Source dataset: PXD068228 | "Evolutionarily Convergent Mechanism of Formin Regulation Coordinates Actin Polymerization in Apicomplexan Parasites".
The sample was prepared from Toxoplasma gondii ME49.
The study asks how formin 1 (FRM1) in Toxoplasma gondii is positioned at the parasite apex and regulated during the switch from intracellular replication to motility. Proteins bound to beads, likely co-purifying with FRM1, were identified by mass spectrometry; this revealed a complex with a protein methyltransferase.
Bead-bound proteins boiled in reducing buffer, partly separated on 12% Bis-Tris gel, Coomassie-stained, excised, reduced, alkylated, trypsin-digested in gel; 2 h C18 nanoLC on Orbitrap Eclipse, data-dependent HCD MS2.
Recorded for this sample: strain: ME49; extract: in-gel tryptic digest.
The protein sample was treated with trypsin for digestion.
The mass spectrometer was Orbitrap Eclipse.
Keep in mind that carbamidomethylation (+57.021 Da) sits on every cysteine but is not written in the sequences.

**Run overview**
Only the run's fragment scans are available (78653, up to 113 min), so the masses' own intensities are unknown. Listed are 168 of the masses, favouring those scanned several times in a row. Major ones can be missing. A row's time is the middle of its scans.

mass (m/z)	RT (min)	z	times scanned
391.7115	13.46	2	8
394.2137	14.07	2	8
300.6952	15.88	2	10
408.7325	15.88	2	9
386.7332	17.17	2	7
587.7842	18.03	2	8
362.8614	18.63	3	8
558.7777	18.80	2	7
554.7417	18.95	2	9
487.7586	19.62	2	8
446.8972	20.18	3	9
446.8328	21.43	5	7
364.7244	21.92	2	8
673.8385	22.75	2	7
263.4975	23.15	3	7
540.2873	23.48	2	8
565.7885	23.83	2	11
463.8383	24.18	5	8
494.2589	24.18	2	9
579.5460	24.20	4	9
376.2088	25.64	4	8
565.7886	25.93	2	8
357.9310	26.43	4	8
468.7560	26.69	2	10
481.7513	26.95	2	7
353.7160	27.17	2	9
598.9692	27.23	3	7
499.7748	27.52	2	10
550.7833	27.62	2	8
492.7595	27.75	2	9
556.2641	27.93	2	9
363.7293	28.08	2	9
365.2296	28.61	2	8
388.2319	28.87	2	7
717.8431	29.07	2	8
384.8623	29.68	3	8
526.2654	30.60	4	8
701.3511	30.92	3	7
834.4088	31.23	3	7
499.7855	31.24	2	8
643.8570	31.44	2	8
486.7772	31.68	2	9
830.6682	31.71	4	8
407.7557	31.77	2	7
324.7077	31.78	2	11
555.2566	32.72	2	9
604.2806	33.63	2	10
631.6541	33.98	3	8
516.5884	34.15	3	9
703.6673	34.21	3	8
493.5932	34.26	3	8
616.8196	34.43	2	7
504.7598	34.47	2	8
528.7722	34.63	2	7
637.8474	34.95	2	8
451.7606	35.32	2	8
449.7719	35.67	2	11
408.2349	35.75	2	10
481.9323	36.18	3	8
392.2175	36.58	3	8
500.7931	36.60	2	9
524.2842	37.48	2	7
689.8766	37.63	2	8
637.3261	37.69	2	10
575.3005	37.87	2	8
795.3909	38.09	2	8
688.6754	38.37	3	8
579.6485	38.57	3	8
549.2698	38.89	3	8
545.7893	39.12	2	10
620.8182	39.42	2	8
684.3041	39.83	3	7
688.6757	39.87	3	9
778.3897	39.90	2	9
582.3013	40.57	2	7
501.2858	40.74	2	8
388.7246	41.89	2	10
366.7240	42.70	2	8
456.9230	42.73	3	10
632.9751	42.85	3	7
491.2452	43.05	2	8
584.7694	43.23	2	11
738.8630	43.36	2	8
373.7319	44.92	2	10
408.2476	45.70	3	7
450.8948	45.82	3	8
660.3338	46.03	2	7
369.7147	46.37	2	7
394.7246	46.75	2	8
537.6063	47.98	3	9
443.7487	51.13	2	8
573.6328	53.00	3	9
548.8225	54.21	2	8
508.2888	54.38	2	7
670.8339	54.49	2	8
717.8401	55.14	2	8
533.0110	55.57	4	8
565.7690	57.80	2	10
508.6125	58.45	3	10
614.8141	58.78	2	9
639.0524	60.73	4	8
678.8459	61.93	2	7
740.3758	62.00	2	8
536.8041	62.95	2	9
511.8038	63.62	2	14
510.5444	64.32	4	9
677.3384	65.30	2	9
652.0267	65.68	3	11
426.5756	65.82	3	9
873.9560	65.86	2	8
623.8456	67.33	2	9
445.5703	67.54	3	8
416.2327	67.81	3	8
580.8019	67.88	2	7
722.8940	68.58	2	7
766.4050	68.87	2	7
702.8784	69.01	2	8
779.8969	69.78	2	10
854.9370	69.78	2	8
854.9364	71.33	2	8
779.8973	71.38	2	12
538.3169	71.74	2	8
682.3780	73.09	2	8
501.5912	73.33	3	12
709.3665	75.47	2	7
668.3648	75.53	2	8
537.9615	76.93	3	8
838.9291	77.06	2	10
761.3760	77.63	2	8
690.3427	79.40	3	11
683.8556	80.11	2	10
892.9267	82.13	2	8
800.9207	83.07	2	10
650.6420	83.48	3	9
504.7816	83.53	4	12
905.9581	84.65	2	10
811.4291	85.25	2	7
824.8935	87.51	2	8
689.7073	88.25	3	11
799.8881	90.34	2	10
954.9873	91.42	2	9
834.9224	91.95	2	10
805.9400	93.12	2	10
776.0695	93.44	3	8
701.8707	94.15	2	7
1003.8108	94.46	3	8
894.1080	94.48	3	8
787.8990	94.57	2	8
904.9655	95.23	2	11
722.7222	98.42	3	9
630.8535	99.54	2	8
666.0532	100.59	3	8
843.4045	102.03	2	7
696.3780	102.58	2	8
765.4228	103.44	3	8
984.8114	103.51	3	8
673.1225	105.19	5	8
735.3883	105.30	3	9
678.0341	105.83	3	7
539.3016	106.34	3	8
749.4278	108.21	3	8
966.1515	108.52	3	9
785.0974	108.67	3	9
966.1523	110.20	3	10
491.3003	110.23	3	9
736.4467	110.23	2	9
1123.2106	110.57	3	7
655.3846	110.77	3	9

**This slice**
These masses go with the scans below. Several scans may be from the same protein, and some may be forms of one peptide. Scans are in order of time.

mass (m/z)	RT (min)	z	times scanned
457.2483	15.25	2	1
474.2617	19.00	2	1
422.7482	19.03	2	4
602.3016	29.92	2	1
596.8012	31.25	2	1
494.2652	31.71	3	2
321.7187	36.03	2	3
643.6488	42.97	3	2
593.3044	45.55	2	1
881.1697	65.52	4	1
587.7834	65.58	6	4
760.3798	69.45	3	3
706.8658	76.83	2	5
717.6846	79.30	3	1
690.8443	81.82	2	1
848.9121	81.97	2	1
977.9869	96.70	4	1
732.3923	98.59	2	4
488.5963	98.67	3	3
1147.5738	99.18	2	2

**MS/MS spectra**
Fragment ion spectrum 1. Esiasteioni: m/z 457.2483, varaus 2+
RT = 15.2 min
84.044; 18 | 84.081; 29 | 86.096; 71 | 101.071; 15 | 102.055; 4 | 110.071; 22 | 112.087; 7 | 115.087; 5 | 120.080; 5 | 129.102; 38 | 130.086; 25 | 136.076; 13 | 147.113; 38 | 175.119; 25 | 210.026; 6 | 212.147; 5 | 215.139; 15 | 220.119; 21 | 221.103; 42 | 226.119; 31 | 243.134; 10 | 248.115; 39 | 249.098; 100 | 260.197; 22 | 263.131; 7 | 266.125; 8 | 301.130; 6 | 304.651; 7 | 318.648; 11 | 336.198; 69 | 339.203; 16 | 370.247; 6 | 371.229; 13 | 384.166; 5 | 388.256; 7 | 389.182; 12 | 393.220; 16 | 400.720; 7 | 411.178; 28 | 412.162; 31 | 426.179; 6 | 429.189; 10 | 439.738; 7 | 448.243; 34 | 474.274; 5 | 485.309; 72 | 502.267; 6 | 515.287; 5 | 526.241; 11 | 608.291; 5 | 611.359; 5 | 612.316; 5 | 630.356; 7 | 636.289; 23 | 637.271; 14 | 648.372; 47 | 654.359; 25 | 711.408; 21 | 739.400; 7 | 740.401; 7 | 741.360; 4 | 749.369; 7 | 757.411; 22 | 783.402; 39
Peak identities: {"84.044": "immonium Q-NH3", "84.081": "immonium K-NH3", "86.096": "immonium L/I", "101.071": "a1", "110.071": "immonium H", "129.102": "y1-H2O", "130.086": "y1-NH3", "136.076": "immonium Y", "147.113": "y1", "226.119": "internal PQ", "248.115": "b2-H2O", "249.098": "b2-NH3", "260.197": "y2", "266.125": "b2", "301.130": "internal HY", "318.648": "b5-H2O^2+", "339.203": "internal PQL", "370.247": "y3-H2O", "371.229": "y3-NH3", "388.256": "y3", "389.182": "internal YPQ", "393.220": "y6^2+", "411.178": "b3-H2O", "412.162": "b3-NH3", "429.189": "b3", "448.243": "prec-H2O^2+", "485.309": "y4", "502.267": "internal YPQL", "526.241": "b4", "636.289": "b5-H2O", "637.271": "b5-NH3", "648.372": "y5", "749.369": "b6-H2O"}
Peptide matches:
* QHYPQLK, probability 99%
From: 2-oxoisovalerate dehydrogenase subunit alpha (TGME49_239490, S8GG59)

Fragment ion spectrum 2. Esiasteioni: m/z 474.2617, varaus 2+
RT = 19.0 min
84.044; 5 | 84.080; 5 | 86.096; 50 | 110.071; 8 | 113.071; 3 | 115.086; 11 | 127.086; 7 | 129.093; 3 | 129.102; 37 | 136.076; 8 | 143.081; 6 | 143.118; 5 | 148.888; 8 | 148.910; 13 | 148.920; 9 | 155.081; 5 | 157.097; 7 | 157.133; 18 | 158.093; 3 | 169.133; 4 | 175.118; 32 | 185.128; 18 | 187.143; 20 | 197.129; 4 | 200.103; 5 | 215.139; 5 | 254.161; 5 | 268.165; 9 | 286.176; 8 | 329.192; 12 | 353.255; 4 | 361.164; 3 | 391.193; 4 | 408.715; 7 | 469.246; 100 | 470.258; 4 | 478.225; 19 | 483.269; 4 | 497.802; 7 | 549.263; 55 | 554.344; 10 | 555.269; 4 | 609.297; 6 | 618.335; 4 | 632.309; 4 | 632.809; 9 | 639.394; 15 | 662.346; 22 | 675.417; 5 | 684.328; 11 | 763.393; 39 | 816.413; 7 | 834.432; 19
Peak identities: {"84.044": "immonium E-H2O", "86.096": "immonium L/I", "157.133": "a2", "158.093": "y1-NH3", "175.118": "y1", "185.128": "b2", "187.143": "internal TL-CO", "197.129": "internal TL-H2O", "215.139": "internal TL", "268.165": "b3-H2O", "286.176": "b3", "391.193": "y3", "408.715": "y8-H2O^2+", "478.225": "y4", "549.263": "y5", "662.346": "y6", "763.393": "y7", "816.413": "y8-H2O", "834.432": "y8"}
Peptide matches:
* LATLASSER, probability 99%
From: FAD binding domain-containing protein (TGME49_220360, S8F5M8)

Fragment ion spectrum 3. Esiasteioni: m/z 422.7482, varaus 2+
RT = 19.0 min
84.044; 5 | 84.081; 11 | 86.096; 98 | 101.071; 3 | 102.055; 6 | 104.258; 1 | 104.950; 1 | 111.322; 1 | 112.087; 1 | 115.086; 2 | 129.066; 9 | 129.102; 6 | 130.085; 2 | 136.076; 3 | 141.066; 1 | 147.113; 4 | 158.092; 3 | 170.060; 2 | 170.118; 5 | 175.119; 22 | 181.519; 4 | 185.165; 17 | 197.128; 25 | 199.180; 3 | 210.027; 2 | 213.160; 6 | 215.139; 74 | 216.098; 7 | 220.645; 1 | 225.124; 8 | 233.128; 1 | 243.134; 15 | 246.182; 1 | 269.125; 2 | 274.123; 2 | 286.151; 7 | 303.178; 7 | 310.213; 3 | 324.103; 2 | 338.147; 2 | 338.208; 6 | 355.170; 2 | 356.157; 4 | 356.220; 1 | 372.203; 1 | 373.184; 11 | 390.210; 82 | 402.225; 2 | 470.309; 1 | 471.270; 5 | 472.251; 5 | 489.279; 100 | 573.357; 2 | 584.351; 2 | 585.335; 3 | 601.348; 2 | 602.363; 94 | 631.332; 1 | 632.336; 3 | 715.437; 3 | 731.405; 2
Peak identities: {"84.044": "immonium E-H2O", "86.096": "immonium L/I", "101.071": "immonium Q", "102.055": "a1", "112.087": "immonium R-NH3", "158.092": "y1-NH3", "175.119": "y1", "185.165": "internal IV-CO", "213.160": "internal IV", "215.139": "a2", "216.098": "internal SQ", "225.124": "b2-H2O", "243.134": "b2", "286.151": "y2-NH3", "303.178": "y2", "338.208": "b3-H2O", "356.220": "b3", "372.203": "y3-H2O", "373.184": "y3-NH3", "390.210": "y3", "471.270": "y4-H2O", "472.251": "y4-NH3", "489.279": "y4", "584.351": "y5-H2O", "585.335": "y5-NH3", "602.363": "y5"}
Peptide matches:
* EIIVSQR, probability 99%
From: 2-oxoisovalerate dehydrogenase subunit alpha (TGME49_239490, S8GG59)

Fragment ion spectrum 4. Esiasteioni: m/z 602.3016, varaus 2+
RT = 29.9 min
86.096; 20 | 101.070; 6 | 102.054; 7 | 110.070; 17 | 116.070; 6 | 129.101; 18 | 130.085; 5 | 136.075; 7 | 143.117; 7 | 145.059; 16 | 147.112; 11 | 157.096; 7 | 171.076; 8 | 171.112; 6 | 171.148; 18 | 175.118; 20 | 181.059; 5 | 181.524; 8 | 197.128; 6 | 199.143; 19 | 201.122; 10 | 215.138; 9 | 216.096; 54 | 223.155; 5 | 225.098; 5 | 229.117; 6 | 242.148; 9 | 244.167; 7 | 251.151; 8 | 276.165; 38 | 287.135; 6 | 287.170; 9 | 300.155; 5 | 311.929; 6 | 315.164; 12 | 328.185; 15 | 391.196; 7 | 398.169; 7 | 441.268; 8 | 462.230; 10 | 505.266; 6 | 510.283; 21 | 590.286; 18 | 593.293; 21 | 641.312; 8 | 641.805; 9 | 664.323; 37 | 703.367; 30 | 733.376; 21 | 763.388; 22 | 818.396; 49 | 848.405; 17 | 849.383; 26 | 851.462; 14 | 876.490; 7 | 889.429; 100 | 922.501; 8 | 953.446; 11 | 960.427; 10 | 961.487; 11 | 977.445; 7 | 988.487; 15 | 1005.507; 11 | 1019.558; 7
Peak identities: {"86.096": "immonium L/I", "101.070": "immonium Q", "143.117": "internal AV-CO", "145.059": "b2", "171.112": "internal AV", "175.118": "y1", "201.122": "internal DL-CO", "216.096": "b3", "229.117": "internal DL", "242.148": "internal LQ", "276.165": "y2", "287.170": "a4", "300.155": "internal ADL", "315.164": "b4", "391.196": "y3", "462.230": "y4", "590.286": "y5", "593.293": "prec-H2O^2+", "703.367": "y6", "818.396": "y7", "889.429": "y8", "988.487": "y9"}
Peptide matches:
* SGAVADLQADTR, probability 99%
From: Phospholipase D active site domain-containing protein (TGME49_309940, S8GCW7)
Further peaks fit a co-eluting peptide: VVELVGGGSASTK, charge 2, m/z 602.33; its peaks: y1 147.112, b2 199.143, b3 328.185, b4 441.268, y8 664.323, y9 763.388

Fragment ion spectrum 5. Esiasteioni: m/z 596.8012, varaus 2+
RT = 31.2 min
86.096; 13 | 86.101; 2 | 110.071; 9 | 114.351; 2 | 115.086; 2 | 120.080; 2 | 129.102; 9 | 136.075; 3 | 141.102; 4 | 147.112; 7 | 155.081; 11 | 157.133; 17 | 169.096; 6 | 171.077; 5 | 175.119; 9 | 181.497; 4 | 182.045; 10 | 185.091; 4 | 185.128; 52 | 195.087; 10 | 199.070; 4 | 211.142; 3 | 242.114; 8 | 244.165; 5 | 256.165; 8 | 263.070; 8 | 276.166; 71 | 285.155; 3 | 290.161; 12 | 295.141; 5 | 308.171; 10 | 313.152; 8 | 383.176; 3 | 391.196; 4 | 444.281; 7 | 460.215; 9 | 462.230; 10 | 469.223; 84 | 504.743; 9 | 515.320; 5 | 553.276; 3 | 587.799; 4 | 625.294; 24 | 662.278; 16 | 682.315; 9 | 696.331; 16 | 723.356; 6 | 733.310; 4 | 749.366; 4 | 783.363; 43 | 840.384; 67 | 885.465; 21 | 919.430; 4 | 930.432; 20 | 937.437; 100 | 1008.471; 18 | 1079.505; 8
Peak identities: {"86.096": "immonium L/I", "136.075": "immonium Y", "141.102": "internal AP-CO", "155.081": "internal PG", "157.133": "a2", "169.096": "internal AP", "175.119": "y1", "185.128": "b2", "242.114": "internal PGS", "256.165": "b3", "276.166": "y2", "313.152": "internal APGS", "383.176": "y7-H2O^2+", "391.196": "y3", "460.215": "y9-H2O^2+", "462.230": "y4", "469.223": "y9^2+", "504.743": "y10^2+", "587.799": "prec-H2O^2+", "625.294": "y5", "696.331": "y6", "783.363": "y7", "840.384": "y8", "919.430": "y9-H2O", "937.437": "y9", "1008.471": "y10", "1079.505": "y11"}
Peptide matches:
* LAAPGSAYADTR, probability 99%
From: FAD binding domain-containing protein (TGME49_220360, S8F5M8)

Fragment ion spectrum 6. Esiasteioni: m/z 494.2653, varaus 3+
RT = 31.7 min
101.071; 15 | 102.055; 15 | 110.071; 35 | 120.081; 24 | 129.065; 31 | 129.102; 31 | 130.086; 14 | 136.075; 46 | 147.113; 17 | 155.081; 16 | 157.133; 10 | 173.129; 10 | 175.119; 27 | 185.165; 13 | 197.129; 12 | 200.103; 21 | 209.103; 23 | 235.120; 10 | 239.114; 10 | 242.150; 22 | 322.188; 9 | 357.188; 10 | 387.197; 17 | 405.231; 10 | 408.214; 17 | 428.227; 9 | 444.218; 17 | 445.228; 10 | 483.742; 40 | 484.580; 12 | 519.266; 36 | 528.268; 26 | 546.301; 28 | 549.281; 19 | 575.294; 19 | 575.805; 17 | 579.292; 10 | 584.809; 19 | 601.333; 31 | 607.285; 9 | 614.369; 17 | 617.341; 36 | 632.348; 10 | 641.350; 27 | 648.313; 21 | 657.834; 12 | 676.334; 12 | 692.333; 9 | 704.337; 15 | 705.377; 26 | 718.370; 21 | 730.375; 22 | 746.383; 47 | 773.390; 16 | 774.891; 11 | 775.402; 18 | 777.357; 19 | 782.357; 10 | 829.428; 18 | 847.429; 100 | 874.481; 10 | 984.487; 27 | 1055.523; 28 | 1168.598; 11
Peak identities: {"101.071": "a2", "102.055": "immonium E", "110.071": "immonium H", "129.065": "b2", "175.119": "y1", "200.103": "b3", "209.103": "internal AH", "239.114": "internal HT", "242.150": "internal GAL", "322.188": "internal LAH", "483.742": "y9-H2O^2+", "519.266": "y10-H2O^2+", "528.268": "y10^2+", "546.301": "y5", "575.805": "y11-H2O^2+", "584.809": "y11^2+", "617.341": "y6", "632.348": "y12-H2O^2+", "641.350": "y12^2+", "705.377": "y14^2+", "746.383": "y7", "829.428": "y8-H2O", "847.429": "y8", "984.487": "y9", "1055.523": "y10", "1168.598": "y11"}
Peptide matches:
* AGALLAHTEASGNLR, probability 99%
From: FAD binding domain-containing protein (TGME49_220360, S8F5M8)

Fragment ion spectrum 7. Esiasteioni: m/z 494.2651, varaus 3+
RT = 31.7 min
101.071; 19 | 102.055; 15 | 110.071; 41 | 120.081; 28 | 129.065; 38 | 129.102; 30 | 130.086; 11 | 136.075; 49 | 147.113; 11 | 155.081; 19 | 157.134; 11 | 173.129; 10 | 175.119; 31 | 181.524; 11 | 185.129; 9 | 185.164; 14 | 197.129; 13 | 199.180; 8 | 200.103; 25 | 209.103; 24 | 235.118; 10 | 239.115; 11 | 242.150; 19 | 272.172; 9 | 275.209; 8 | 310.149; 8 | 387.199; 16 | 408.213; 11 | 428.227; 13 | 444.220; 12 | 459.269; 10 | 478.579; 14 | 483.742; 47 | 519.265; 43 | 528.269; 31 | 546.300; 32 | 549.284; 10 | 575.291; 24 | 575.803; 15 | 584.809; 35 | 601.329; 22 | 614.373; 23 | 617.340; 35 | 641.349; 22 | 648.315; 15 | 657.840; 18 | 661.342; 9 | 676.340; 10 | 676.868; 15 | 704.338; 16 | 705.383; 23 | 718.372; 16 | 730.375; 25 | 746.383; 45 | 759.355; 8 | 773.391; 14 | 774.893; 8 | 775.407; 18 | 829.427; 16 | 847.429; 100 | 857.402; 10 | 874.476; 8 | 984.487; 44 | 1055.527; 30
The same precursor as scan 6 and at about the same time. Recurring here: that scan's y7, y8, y9, y10, y10^2+, y11^2+, y12^2+ and y14^2+.
Peak identities: {"101.071": "a2", "102.055": "immonium E", "110.071": "immonium H", "129.065": "b2", "157.134": "internal AL-CO", "175.119": "y1", "185.129": "internal AL", "200.103": "b3", "209.103": "internal AH", "239.115": "internal HT", "242.150": "internal GAL", "310.149": "internal AHT", "459.269": "y4", "483.742": "y9-H2O^2+", "519.265": "y10-H2O^2+", "528.269": "y10^2+", "546.300": "y5", "575.803": "y11-H2O^2+", "584.809": "y11^2+", "617.340": "y6", "641.349": "y12^2+", "676.868": "y13^2+", "705.383": "y14^2+", "746.383": "y7", "829.427": "y8-H2O", "847.429": "y8", "984.487": "y9", "1055.527": "y10"}
Peptide matches:
* AGALLAHTEASGNLR, probability 99%
From: FAD binding domain-containing protein (TGME49_220360, S8F5M8)

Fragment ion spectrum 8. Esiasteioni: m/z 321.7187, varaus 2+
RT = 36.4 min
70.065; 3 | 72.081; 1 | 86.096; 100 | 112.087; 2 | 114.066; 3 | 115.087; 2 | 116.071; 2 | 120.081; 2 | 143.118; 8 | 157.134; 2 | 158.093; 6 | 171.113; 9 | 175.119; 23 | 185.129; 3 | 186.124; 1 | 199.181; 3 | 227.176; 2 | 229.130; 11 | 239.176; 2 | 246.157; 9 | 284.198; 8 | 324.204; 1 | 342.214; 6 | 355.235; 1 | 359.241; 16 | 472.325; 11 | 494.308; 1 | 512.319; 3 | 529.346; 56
Peak identities: -
Peptide matches: unidentified

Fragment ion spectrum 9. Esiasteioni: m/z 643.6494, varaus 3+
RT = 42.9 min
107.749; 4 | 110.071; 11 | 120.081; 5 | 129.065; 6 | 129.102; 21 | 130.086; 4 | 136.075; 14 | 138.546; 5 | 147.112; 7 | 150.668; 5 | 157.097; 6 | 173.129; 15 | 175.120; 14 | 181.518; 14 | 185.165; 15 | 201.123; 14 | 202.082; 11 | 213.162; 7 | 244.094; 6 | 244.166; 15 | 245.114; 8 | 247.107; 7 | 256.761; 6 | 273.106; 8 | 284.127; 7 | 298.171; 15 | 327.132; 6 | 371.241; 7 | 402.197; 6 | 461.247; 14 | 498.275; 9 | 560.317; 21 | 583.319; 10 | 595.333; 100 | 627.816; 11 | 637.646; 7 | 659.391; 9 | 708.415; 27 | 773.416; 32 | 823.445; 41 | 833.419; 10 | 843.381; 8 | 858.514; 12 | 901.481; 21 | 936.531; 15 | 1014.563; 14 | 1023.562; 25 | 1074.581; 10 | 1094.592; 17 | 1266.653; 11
Peak identities: {"110.071": "immonium H", "173.129": "a2", "175.120": "y1", "201.123": "b2", "202.082": "internal SN", "244.094": "internal GDA", "298.171": "y5^2+", "402.197": "b4", "498.275": "y4", "595.333": "y5", "637.646": "prec-H2O^3+", "708.415": "y6", "823.445": "y7", "936.531": "y8", "1023.562": "y9", "1094.592": "y10", "1266.653": "y12"}
Peptide matches:
* LSNSSSSGDASLDIPSHVR, probability 99%
From: Phospholipase D active site domain-containing protein (TGME49_309940, S8GCW7)

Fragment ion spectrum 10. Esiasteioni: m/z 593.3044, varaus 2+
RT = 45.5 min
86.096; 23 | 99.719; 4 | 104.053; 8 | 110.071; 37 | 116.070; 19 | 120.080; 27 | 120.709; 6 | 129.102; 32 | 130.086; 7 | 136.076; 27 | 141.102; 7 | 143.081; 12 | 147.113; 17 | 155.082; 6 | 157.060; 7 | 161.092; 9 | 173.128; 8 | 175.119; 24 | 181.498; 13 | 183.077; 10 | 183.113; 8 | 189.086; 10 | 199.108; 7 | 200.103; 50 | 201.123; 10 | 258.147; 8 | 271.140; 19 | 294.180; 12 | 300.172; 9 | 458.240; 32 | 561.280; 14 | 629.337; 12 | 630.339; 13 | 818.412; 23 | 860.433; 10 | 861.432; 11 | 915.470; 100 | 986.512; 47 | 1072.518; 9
Peak identities: {"86.096": "immonium L/I", "155.082": "internal PG", "173.128": "internal SL-CO", "175.119": "y1", "183.077": "b2-NH3", "183.113": "internal SL-H2O", "200.103": "b2", "201.123": "internal SL", "258.147": "internal GSL", "271.140": "b3", "300.172": "internal LW", "458.240": "y8^2+", "561.280": "y4", "818.412": "y7", "915.470": "y8", "986.512": "y9"}
Peptide matches:
* AQAPGSLWAER, probability 99%
From: Phospholipase D active site domain-containing protein (TGME49_309940, S8GCW7)

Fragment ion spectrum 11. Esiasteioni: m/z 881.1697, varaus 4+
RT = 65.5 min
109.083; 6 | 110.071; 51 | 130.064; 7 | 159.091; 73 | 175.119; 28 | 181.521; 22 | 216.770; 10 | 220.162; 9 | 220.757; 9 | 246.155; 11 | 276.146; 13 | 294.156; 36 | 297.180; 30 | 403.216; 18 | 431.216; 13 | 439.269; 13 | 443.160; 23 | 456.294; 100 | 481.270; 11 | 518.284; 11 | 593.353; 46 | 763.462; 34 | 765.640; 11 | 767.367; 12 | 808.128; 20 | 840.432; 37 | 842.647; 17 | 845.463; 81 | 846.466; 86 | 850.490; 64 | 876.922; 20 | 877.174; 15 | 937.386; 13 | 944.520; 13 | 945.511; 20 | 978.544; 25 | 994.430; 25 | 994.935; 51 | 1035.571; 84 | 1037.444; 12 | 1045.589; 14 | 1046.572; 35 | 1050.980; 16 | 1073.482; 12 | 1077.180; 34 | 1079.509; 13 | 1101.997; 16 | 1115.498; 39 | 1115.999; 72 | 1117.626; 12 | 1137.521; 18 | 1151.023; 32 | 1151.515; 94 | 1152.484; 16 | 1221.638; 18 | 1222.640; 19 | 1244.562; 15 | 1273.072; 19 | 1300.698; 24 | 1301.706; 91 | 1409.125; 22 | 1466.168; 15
Peak identities: {"110.071": "immonium H", "159.091": "immonium W", "175.119": "y1", "246.155": "y2", "276.146": "b3-H2O", "294.156": "b3", "297.180": "y5^2+", "431.216": "b4", "439.269": "y4-NH3", "456.294": "y4", "481.270": "y9-NH3^2+", "518.284": "y10^2+", "593.353": "y5", "763.462": "y7", "850.490": "y8", "876.922": "prec-NH3^4+", "877.174": "prec-NH3^4+ M+1", "978.544": "y9", "994.430": "b18^2+", "994.935": "b18^2+ M+1", "1035.571": "y10", "1050.980": "b19^2+", "1115.498": "b20^2+", "1115.999": "b20^2+ M+1", "1151.023": "b21^2+", "1152.484": "b11-H2O", "1221.638": "y11", "1222.640": "y11 M+1"}
Peptide matches:
* VGHHSTSDDSFQYRPSGELEAWGQSGIHPIAR, probability 90%
From: 2-oxoisovalerate dehydrogenase subunit alpha (TGME49_239490, S8GG59)

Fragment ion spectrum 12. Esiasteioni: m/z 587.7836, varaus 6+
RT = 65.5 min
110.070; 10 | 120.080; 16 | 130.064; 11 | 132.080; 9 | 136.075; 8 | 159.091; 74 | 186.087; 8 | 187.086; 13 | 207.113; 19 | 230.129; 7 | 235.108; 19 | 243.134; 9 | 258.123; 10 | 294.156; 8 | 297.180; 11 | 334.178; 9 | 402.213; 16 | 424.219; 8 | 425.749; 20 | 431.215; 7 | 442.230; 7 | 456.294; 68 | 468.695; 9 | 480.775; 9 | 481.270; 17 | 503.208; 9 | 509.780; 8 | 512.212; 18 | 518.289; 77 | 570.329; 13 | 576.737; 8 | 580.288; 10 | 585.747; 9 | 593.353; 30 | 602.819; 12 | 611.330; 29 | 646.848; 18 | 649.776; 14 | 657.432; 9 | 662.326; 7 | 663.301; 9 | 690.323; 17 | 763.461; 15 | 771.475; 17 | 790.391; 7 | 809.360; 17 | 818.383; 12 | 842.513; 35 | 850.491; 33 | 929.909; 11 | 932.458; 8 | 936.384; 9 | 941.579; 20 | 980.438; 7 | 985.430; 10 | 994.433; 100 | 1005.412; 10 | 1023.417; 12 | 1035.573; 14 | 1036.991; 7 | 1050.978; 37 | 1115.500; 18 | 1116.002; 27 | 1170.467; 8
Same neutral mass as scan 11, at another charge and at about the same time. The peaks in common include scan 11's b20^2+, y4, y5, y5^2+, y7, y8, y10 and y10^2+.
Peak identities: {"110.070": "immonium H", "120.080": "immonium F", "136.075": "immonium Y", "159.091": "immonium W", "186.087": "internal GQ", "207.113": "internal SF-CO", "230.129": "internal AW-CO", "235.108": "internal SF", "243.134": "internal EL", "258.123": "internal AW", "294.156": "b3", "297.180": "y5^2+", "425.749": "y8^2+", "431.215": "b4", "456.294": "y4", "468.695": "b9^2+", "480.775": "y9-H2O^2+", "481.270": "y9-NH3^2+", "503.208": "b10-H2O^2+", "509.780": "y10-NH3^2+", "512.212": "b10^2+", "518.289": "y10^2+", "576.737": "b11-H2O^2+", "585.747": "b11^2+", "593.353": "y5", "602.819": "y11-NH3^2+", "611.330": "y11^2+", "646.848": "y12^2+", "649.776": "b12^2+", "763.461": "y7", "809.360": "b14^2+", "850.491": "y8", "929.909": "b17^2+", "936.384": "b9", "985.430": "b18-H2O^2+", "994.433": "b18^2+", "1005.412": "b10-H2O", "1023.417": "b10", "1035.573": "y10", "1050.978": "b19^2+", "1115.500": "b20^2+", "1116.002": "b20^2+ M+1"}
Peptide matches:
* VGHHSTSDDSFQYRPSGELEAWGQSGIHPIAR, probability 99%
From: 2-oxoisovalerate dehydrogenase subunit alpha (TGME49_239490, S8GG59)

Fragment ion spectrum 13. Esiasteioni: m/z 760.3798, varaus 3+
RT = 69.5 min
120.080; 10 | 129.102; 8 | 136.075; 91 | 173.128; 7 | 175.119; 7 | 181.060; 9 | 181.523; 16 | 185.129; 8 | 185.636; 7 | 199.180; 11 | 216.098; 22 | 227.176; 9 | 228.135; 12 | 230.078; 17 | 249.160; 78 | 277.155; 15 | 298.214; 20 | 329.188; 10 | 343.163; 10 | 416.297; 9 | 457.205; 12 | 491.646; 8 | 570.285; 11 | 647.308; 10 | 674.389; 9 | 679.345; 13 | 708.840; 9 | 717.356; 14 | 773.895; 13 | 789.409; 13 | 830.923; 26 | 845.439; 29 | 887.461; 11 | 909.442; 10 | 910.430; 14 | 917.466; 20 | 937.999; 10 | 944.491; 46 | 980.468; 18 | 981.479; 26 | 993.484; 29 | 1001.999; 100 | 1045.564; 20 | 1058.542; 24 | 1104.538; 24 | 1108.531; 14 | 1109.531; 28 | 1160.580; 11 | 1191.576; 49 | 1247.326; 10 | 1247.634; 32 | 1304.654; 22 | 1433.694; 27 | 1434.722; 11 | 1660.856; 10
Peak identities: {"129.102": "y1-H2O", "136.075": "immonium Y", "228.135": "internal NL", "230.078": "internal DN", "249.160": "a2", "277.155": "b2", "329.188": "y5-NH3^2+", "343.163": "internal LDN", "416.297": "y3", "457.205": "internal DNLN", "674.389": "y5", "708.840": "y11-NH3^2+", "717.356": "y11^2+", "773.895": "y12^2+", "789.409": "y6", "830.923": "y13^2+", "887.461": "y14^2+", "917.466": "y7", "944.491": "y15^2+", "980.468": "b16-NH3^2+", "993.484": "y16-NH3^2+", "1001.999": "y16^2+", "1045.564": "y8", "1058.542": "y17^2+", "1160.580": "y9", "1247.634": "y10", "1433.694": "y11", "1660.856": "y13"}
Peptide matches:
* YLDNLNLWSDKQDEELRK, probability 99%
From: 2-oxoisovalerate dehydrogenase subunit alpha (TGME49_239490, S8GG59)

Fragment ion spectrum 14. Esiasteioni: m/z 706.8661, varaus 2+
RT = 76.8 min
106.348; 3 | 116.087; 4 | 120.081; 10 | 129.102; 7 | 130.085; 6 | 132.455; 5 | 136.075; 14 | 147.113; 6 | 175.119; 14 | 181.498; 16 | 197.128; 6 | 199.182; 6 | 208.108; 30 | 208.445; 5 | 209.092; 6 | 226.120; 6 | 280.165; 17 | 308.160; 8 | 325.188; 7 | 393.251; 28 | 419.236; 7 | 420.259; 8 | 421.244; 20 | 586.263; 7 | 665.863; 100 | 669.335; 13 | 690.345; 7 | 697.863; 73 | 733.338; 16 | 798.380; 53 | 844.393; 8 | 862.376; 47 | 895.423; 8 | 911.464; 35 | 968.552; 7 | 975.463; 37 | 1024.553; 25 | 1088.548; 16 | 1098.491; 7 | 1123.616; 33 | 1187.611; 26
Peak identities: {"120.081": "immonium F", "136.075": "immonium Y", "175.119": "y1", "197.128": "internal PV", "208.108": "b2-H2O", "209.092": "b2-NH3", "226.120": "b2", "308.160": "b3-NH3", "325.188": "b3", "420.259": "b4-H2O", "421.244": "b4-NH3", "586.263": "y4", "669.335": "y5-CH4SO", "697.863": "prec-H2O^2+", "733.338": "y5", "798.380": "y6-CH4SO", "862.376": "y6", "911.464": "y7-CH4SO", "975.463": "y7", "1024.553": "y8-CH4SO", "1088.548": "y8", "1123.616": "y9-CH4SO", "1187.611": "y9"}
Peptide matches:
* QPVLIEFM[+15.9949]TYR, probability 99%
From: 2-oxoisovalerate dehydrogenase subunit alpha (TGME49_239490, S8GG59)

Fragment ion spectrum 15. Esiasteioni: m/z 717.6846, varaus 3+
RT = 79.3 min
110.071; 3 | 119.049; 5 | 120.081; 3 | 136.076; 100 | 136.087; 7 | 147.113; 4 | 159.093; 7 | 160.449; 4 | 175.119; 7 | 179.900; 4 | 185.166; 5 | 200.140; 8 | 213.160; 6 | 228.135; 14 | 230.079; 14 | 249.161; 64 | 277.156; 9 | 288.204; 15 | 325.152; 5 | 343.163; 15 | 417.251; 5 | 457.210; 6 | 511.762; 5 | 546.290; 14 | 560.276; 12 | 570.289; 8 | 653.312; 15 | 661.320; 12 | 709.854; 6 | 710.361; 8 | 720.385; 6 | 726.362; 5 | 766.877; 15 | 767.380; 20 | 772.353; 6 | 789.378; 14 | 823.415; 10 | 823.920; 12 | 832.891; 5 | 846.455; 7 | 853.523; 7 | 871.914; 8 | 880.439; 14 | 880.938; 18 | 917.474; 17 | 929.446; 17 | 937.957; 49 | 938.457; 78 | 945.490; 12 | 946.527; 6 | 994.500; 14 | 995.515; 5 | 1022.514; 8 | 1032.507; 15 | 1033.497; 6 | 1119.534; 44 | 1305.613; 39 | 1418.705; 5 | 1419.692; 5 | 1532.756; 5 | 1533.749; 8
Against scan 13, the neutral mass is about 128.09 Da lighter. Shared peaks include that scan's b2. Shifted by that mass: that scan's y3 to 288.204 (y2 here), y5 to 546.290 (y4 here), y6 to 661.320 (y5 here), y7 to 789.378 (y6 here), y8 to 917.474 (y7 here).
Peak identities: {"136.076": "immonium Y", "159.093": "immonium W", "175.119": "y1", "200.140": "internal NL-CO", "228.135": "internal NL", "230.079": "internal DN", "249.161": "a2", "277.156": "b2", "288.204": "y2", "343.163": "internal LDN", "417.251": "y3", "457.210": "internal DNLN", "546.290": "y4", "560.276": "y9^2+", "653.312": "y10^2+", "661.320": "y5", "709.854": "y11^2+", "710.361": "y11^2+ M+1", "766.877": "y12^2+", "767.380": "y12^2+ M+1", "772.353": "y6-NH3", "789.378": "y6", "823.415": "y13^2+", "823.920": "y13^2+ M+1", "871.914": "y14-NH3^2+", "880.439": "y14^2+", "880.938": "y14^2+ M+1", "917.474": "y7", "929.446": "y15-NH3^2+", "937.957": "y15^2+", "938.457": "y15^2+ M+1", "994.500": "y16^2+", "1032.507": "b8", "1305.613": "y10", "1418.705": "y11", "1532.756": "y12", "1533.749": "y12 M+1"}
Peptide matches:
* YLDNLNLWSDKQDEELR, probability 99%
From: 2-oxoisovalerate dehydrogenase subunit alpha (TGME49_239490, S8GG59)

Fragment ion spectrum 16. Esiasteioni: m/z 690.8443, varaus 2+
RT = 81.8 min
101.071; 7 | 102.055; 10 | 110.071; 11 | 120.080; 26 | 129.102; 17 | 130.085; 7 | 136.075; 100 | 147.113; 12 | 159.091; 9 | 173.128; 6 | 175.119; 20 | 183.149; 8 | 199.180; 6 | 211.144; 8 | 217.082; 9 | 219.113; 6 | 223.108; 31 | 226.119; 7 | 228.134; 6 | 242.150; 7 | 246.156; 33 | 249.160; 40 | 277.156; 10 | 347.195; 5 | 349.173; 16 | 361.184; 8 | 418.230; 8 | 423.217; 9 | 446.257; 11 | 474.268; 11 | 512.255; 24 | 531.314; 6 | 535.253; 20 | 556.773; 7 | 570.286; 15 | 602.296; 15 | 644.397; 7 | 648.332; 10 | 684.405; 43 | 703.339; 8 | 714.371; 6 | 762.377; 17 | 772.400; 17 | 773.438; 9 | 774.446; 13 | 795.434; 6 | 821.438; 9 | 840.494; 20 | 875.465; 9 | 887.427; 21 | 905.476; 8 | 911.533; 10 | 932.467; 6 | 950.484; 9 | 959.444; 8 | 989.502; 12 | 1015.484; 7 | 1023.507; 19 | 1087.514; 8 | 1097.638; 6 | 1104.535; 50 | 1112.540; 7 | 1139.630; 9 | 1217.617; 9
Against scan 15, the neutral mass is about 770.36 Da lighter. Shared peaks include scan 15's b2. Shifted by that mass: that scan's y7 to 147.113 (y1 here), y10 to 535.253 (y4 here), y11 to 648.332 (y5 here).
Peak identities: {"129.102": "y1-H2O", "130.085": "y1-NH3", "136.075": "immonium Y", "147.113": "y1", "159.091": "immonium W", "249.160": "a2", "277.156": "b2", "349.173": "y3", "535.253": "y4", "648.332": "y5", "762.377": "y6", "875.465": "y7", "989.502": "y8", "1015.484": "b8-NH3", "1087.514": "y9-NH3", "1104.535": "y9", "1217.617": "y10"}
Peptide matches:
* YLDNLNLWSDK, probability 99%
From: 2-oxoisovalerate dehydrogenase subunit alpha (TGME49_239490, S8GG59)

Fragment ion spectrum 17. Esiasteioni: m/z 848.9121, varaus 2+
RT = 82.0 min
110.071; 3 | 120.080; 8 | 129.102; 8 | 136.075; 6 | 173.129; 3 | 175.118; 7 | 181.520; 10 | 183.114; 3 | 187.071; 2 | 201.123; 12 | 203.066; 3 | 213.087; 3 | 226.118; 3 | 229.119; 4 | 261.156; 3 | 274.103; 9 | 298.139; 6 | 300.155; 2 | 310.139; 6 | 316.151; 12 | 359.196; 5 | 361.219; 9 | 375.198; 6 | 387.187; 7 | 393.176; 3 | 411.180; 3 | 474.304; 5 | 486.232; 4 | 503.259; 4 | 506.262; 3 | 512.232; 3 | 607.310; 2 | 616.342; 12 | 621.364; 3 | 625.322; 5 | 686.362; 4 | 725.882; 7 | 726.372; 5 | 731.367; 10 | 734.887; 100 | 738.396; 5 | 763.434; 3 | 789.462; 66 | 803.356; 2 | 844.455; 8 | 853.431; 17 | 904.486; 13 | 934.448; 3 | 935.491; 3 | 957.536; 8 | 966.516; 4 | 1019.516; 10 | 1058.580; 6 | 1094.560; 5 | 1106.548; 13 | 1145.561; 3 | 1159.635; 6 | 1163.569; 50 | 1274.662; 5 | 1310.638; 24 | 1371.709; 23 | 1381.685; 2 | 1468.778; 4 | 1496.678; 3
Peak identities: {"120.080": "immonium F", "173.129": "a2", "175.118": "y1", "183.114": "b2-H2O", "187.071": "internal DA", "201.123": "b2", "203.066": "internal SD", "213.087": "internal DP", "274.103": "internal SDA", "298.139": "b3-H2O", "316.151": "b3", "361.219": "y3", "387.187": "b4", "474.304": "y4", "789.462": "y7", "904.486": "y8", "1019.516": "y9", "1106.548": "y10", "1145.561": "y11-H2O", "1163.569": "y11", "1310.638": "y12", "1381.685": "y13"}
Peptide matches:
* LSDAFGSDDPAFISVR, probability 99%
From: FAD binding domain-containing protein (TGME49_220360, S8F5M8)

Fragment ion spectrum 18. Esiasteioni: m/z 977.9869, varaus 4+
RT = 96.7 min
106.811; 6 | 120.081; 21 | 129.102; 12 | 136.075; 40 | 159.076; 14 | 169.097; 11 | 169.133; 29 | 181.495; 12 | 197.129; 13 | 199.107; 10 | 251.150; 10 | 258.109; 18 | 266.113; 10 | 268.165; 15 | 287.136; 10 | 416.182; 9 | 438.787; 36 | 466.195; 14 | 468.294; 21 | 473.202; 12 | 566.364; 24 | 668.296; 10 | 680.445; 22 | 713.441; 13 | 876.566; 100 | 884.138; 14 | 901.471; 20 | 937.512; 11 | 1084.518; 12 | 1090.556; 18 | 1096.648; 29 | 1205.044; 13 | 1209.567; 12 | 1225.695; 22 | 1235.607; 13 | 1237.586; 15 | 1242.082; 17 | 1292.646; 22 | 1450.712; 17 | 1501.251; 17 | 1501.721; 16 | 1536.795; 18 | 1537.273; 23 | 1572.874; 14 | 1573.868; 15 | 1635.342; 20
Peak identities: {"120.081": "immonium F", "129.102": "y1-H2O", "136.075": "immonium Y", "159.076": "b2", "169.097": "internal PA", "169.133": "internal PV-CO", "197.129": "internal PV", "251.150": "internal HL", "258.109": "internal QE", "268.165": "internal APV", "287.136": "b3", "416.182": "b4", "438.787": "y8^2+", "468.294": "y4", "473.202": "b5", "680.445": "y6", "876.566": "y8", "1096.648": "y10", "1225.695": "y11", "1235.607": "y21^2+", "1450.712": "y25^2+", "1501.251": "y26^2+", "1536.795": "b16-NH3"}
Peptide matches:
* SAQEGPAPVATGFLINEEREDEEDVEGYPVIVHLAK, probability 90%
From: FAD binding domain-containing protein (TGME49_220360, S8F5M8)

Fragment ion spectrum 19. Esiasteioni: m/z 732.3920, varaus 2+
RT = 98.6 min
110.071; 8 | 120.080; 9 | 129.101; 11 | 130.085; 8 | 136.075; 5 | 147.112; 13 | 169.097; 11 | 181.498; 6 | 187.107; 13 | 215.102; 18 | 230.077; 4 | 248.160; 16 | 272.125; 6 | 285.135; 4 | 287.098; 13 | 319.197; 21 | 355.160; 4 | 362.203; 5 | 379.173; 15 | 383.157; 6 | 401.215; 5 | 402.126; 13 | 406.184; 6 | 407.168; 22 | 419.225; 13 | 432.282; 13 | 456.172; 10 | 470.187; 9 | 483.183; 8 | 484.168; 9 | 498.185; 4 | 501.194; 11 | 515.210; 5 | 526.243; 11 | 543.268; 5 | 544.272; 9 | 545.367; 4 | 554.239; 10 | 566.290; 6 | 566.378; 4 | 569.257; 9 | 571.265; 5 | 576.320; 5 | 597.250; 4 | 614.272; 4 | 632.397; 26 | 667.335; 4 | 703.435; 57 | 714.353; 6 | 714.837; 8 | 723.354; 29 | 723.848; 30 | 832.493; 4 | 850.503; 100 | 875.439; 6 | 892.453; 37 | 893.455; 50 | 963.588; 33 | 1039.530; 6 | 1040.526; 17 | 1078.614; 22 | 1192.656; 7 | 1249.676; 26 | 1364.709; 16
Peak identities: {"120.080": "immonium F", "129.101": "y1-H2O", "130.085": "y1-NH3", "147.112": "y1", "187.107": "a2", "215.102": "b2", "230.077": "internal ND", "248.160": "y2", "272.125": "b3", "287.098": "internal DGN", "319.197": "y3", "402.126": "internal DGND", "419.225": "internal LFAS", "432.282": "y4", "483.183": "b5-H2O", "484.168": "b5-NH3", "501.194": "b5", "545.367": "y5", "597.250": "b6-NH3", "614.272": "b6", "632.397": "y6", "703.435": "y7", "832.493": "y8-H2O", "850.503": "y8", "963.588": "y9", "1078.614": "y10", "1192.656": "y11", "1249.676": "y12", "1364.709": "y13"}
Peptide matches:
* VDGNDLFASLLATK, probability 99%
From: 2-oxoisovalerate dehydrogenase subunit alpha (TGME49_239490, S8GG59)

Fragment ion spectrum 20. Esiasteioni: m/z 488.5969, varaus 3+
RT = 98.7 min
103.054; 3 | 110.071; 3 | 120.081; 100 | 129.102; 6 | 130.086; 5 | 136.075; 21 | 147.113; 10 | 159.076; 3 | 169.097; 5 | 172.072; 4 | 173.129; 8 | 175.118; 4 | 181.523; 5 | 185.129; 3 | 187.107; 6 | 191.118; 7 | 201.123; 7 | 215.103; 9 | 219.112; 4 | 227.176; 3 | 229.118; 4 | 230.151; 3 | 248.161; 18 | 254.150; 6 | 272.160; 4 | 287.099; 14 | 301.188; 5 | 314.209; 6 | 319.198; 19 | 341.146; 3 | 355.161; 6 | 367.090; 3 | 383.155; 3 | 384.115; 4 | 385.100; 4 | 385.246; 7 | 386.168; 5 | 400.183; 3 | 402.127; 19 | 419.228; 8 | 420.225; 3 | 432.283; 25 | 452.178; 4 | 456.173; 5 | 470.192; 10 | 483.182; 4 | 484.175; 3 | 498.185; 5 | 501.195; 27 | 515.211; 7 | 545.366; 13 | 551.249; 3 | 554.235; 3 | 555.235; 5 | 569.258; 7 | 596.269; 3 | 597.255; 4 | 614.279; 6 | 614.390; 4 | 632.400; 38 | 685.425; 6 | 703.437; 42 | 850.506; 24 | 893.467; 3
Same neutral mass as scan 19, at another charge and at about the same time. The peaks in common include scan 19's y1, y2, y3, y4, y5, y6, y7 and y8.
Peak identities: {"120.081": "immonium F", "129.102": "y1-H2O", "130.086": "y1-NH3", "147.113": "y1", "159.076": "internal AS", "172.072": "internal GN", "173.129": "internal SL-CO", "185.129": "internal LA", "187.107": "a2", "191.118": "internal FA-CO", "201.123": "internal SL", "215.103": "b2", "219.112": "internal FA", "227.176": "internal LL", "229.118": "internal DL", "230.151": "y2-H2O", "248.161": "y2", "254.150": "internal ASL-H2O", "272.160": "internal ASL", "287.099": "internal DGN", "301.188": "y3-H2O", "314.209": "internal SLL", "319.198": "y3", "385.246": "internal ASLL", "386.168": "b4", "400.183": "internal GNDL", "402.127": "internal DGND", "419.228": "internal LFAS", "432.283": "y4", "483.182": "b5-H2O", "501.195": "b5", "545.366": "y5", "596.269": "b6-H2O", "597.255": "b6-NH3", "614.279": "b6", "614.390": "y6-H2O", "632.400": "y6", "685.425": "y7-H2O", "703.437": "y7", "850.506": "y8"}
Peptide matches:
* VDGNDLFASLLATK, probability 99%
From: 2-oxoisovalerate dehydrogenase subunit alpha (TGME49_239490, S8GG59)

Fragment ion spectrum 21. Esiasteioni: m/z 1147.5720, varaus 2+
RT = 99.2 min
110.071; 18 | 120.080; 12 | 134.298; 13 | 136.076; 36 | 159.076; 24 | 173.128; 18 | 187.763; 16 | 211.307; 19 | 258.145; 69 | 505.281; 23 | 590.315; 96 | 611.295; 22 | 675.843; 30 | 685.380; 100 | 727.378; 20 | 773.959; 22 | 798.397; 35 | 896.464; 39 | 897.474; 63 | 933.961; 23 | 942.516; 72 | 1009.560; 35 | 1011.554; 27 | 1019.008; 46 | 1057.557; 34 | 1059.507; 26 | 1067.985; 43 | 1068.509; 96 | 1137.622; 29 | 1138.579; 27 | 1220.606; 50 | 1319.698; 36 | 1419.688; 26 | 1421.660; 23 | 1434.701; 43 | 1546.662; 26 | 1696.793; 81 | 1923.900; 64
Peak identities: {"120.080": "immonium F", "136.076": "immonium Y", "159.076": "b2", "258.145": "b3", "685.380": "y5", "933.961": "y15^2+", "942.516": "y7", "1019.008": "y17^2+", "1057.557": "y8", "1138.579": "prec-H2O^2+", "1220.606": "y9", "1434.701": "y11", "1696.793": "y13", "1923.900": "y16"}
Peptide matches:
* SAVIGGIFDDVYDKEPWNLR, probability 99%
From: 2-oxoisovalerate dehydrogenase subunit alpha (TGME49_239490, S8GG59)

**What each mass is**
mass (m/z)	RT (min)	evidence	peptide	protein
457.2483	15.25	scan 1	QHYPQLK	2-oxoisovalerate dehydrogenase subunit alpha (S8GG59)
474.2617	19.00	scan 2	LATLASSER	FAD binding domain-containing protein (S8F5M8)
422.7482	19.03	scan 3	EIIVSQR	2-oxoisovalerate dehydrogenase subunit alpha (S8GG59)
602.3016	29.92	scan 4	SGAVADLQADTR	Phospholipase D active site domain-containing protein (S8GCW7)
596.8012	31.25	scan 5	LAAPGSAYADTR	FAD binding domain-containing protein (S8F5M8)
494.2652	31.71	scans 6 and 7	AGALLAHTEASGNLR	FAD binding domain-containing protein (S8F5M8)
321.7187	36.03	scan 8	not assigned	-
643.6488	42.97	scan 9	LSNSSSSGDASLDIPSHVR	Phospholipase D active site domain-containing protein (S8GCW7)
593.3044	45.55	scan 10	AQAPGSLWAER	Phospholipase D active site domain-containing protein (S8GCW7)
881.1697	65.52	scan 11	VGHHSTSDDSFQYRPSGELEAWGQSGIHPIAR	2-oxoisovalerate dehydrogenase subunit alpha (S8GG59)
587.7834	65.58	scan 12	VGHHSTSDDSFQYRPSGELEAWGQSGIHPIAR	2-oxoisovalerate dehydrogenase subunit alpha (S8GG59)
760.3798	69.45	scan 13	YLDNLNLWSDKQDEELRK	2-oxoisovalerate dehydrogenase subunit alpha (S8GG59)
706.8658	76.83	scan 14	QPVLIEFM[+15.9949]TYR	2-oxoisovalerate dehydrogenase subunit alpha (S8GG59)
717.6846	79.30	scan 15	YLDNLNLWSDKQDEELR	2-oxoisovalerate dehydrogenase subunit alpha (S8GG59)
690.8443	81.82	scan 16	YLDNLNLWSDK	2-oxoisovalerate dehydrogenase subunit alpha (S8GG59)
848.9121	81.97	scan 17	LSDAFGSDDPAFISVR	FAD binding domain-containing protein (S8F5M8)
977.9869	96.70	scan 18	SAQEGPAPVATGFLINEEREDEEDVEGYPVIVHLAK	FAD binding domain-containing protein (S8F5M8)
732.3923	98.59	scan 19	VDGNDLFASLLATK	2-oxoisovalerate dehydrogenase subunit alpha (S8GG59)
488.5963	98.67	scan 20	VDGNDLFASLLATK	2-oxoisovalerate dehydrogenase subunit alpha (S8GG59)
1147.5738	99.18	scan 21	SAVIGGIFDDVYDKEPWNLR	2-oxoisovalerate dehydrogenase subunit alpha (S8GG59)

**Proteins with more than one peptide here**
- Scans 1, 3, 11, 12, 13, 14, 15, 16, 19, 20 and 21: 9 peptides of 2-oxoisovalerate dehydrogenase subunit alpha (TGME49_239490, S8GG59). These scans cover residues 420-433, 437-486, 490-507, 526-545 and 560-566 of its 571 residues.
- Scans 2, 5, 6, 7, 17 and 18: 5 peptides of FAD binding domain-containing protein (TGME49_220360, S8F5M8). These scans cover residues 477-528, 691-705, 1026-1034 and 1343-1354 of its 1390 residues.
- Scans 4, 9 and 10: 3 peptides of Phospholipase D active site domain-containing protein (TGME49_309940, S8GCW7). These scans cover residues 267-285, 581-591 and 727-738 of its 1186 residues.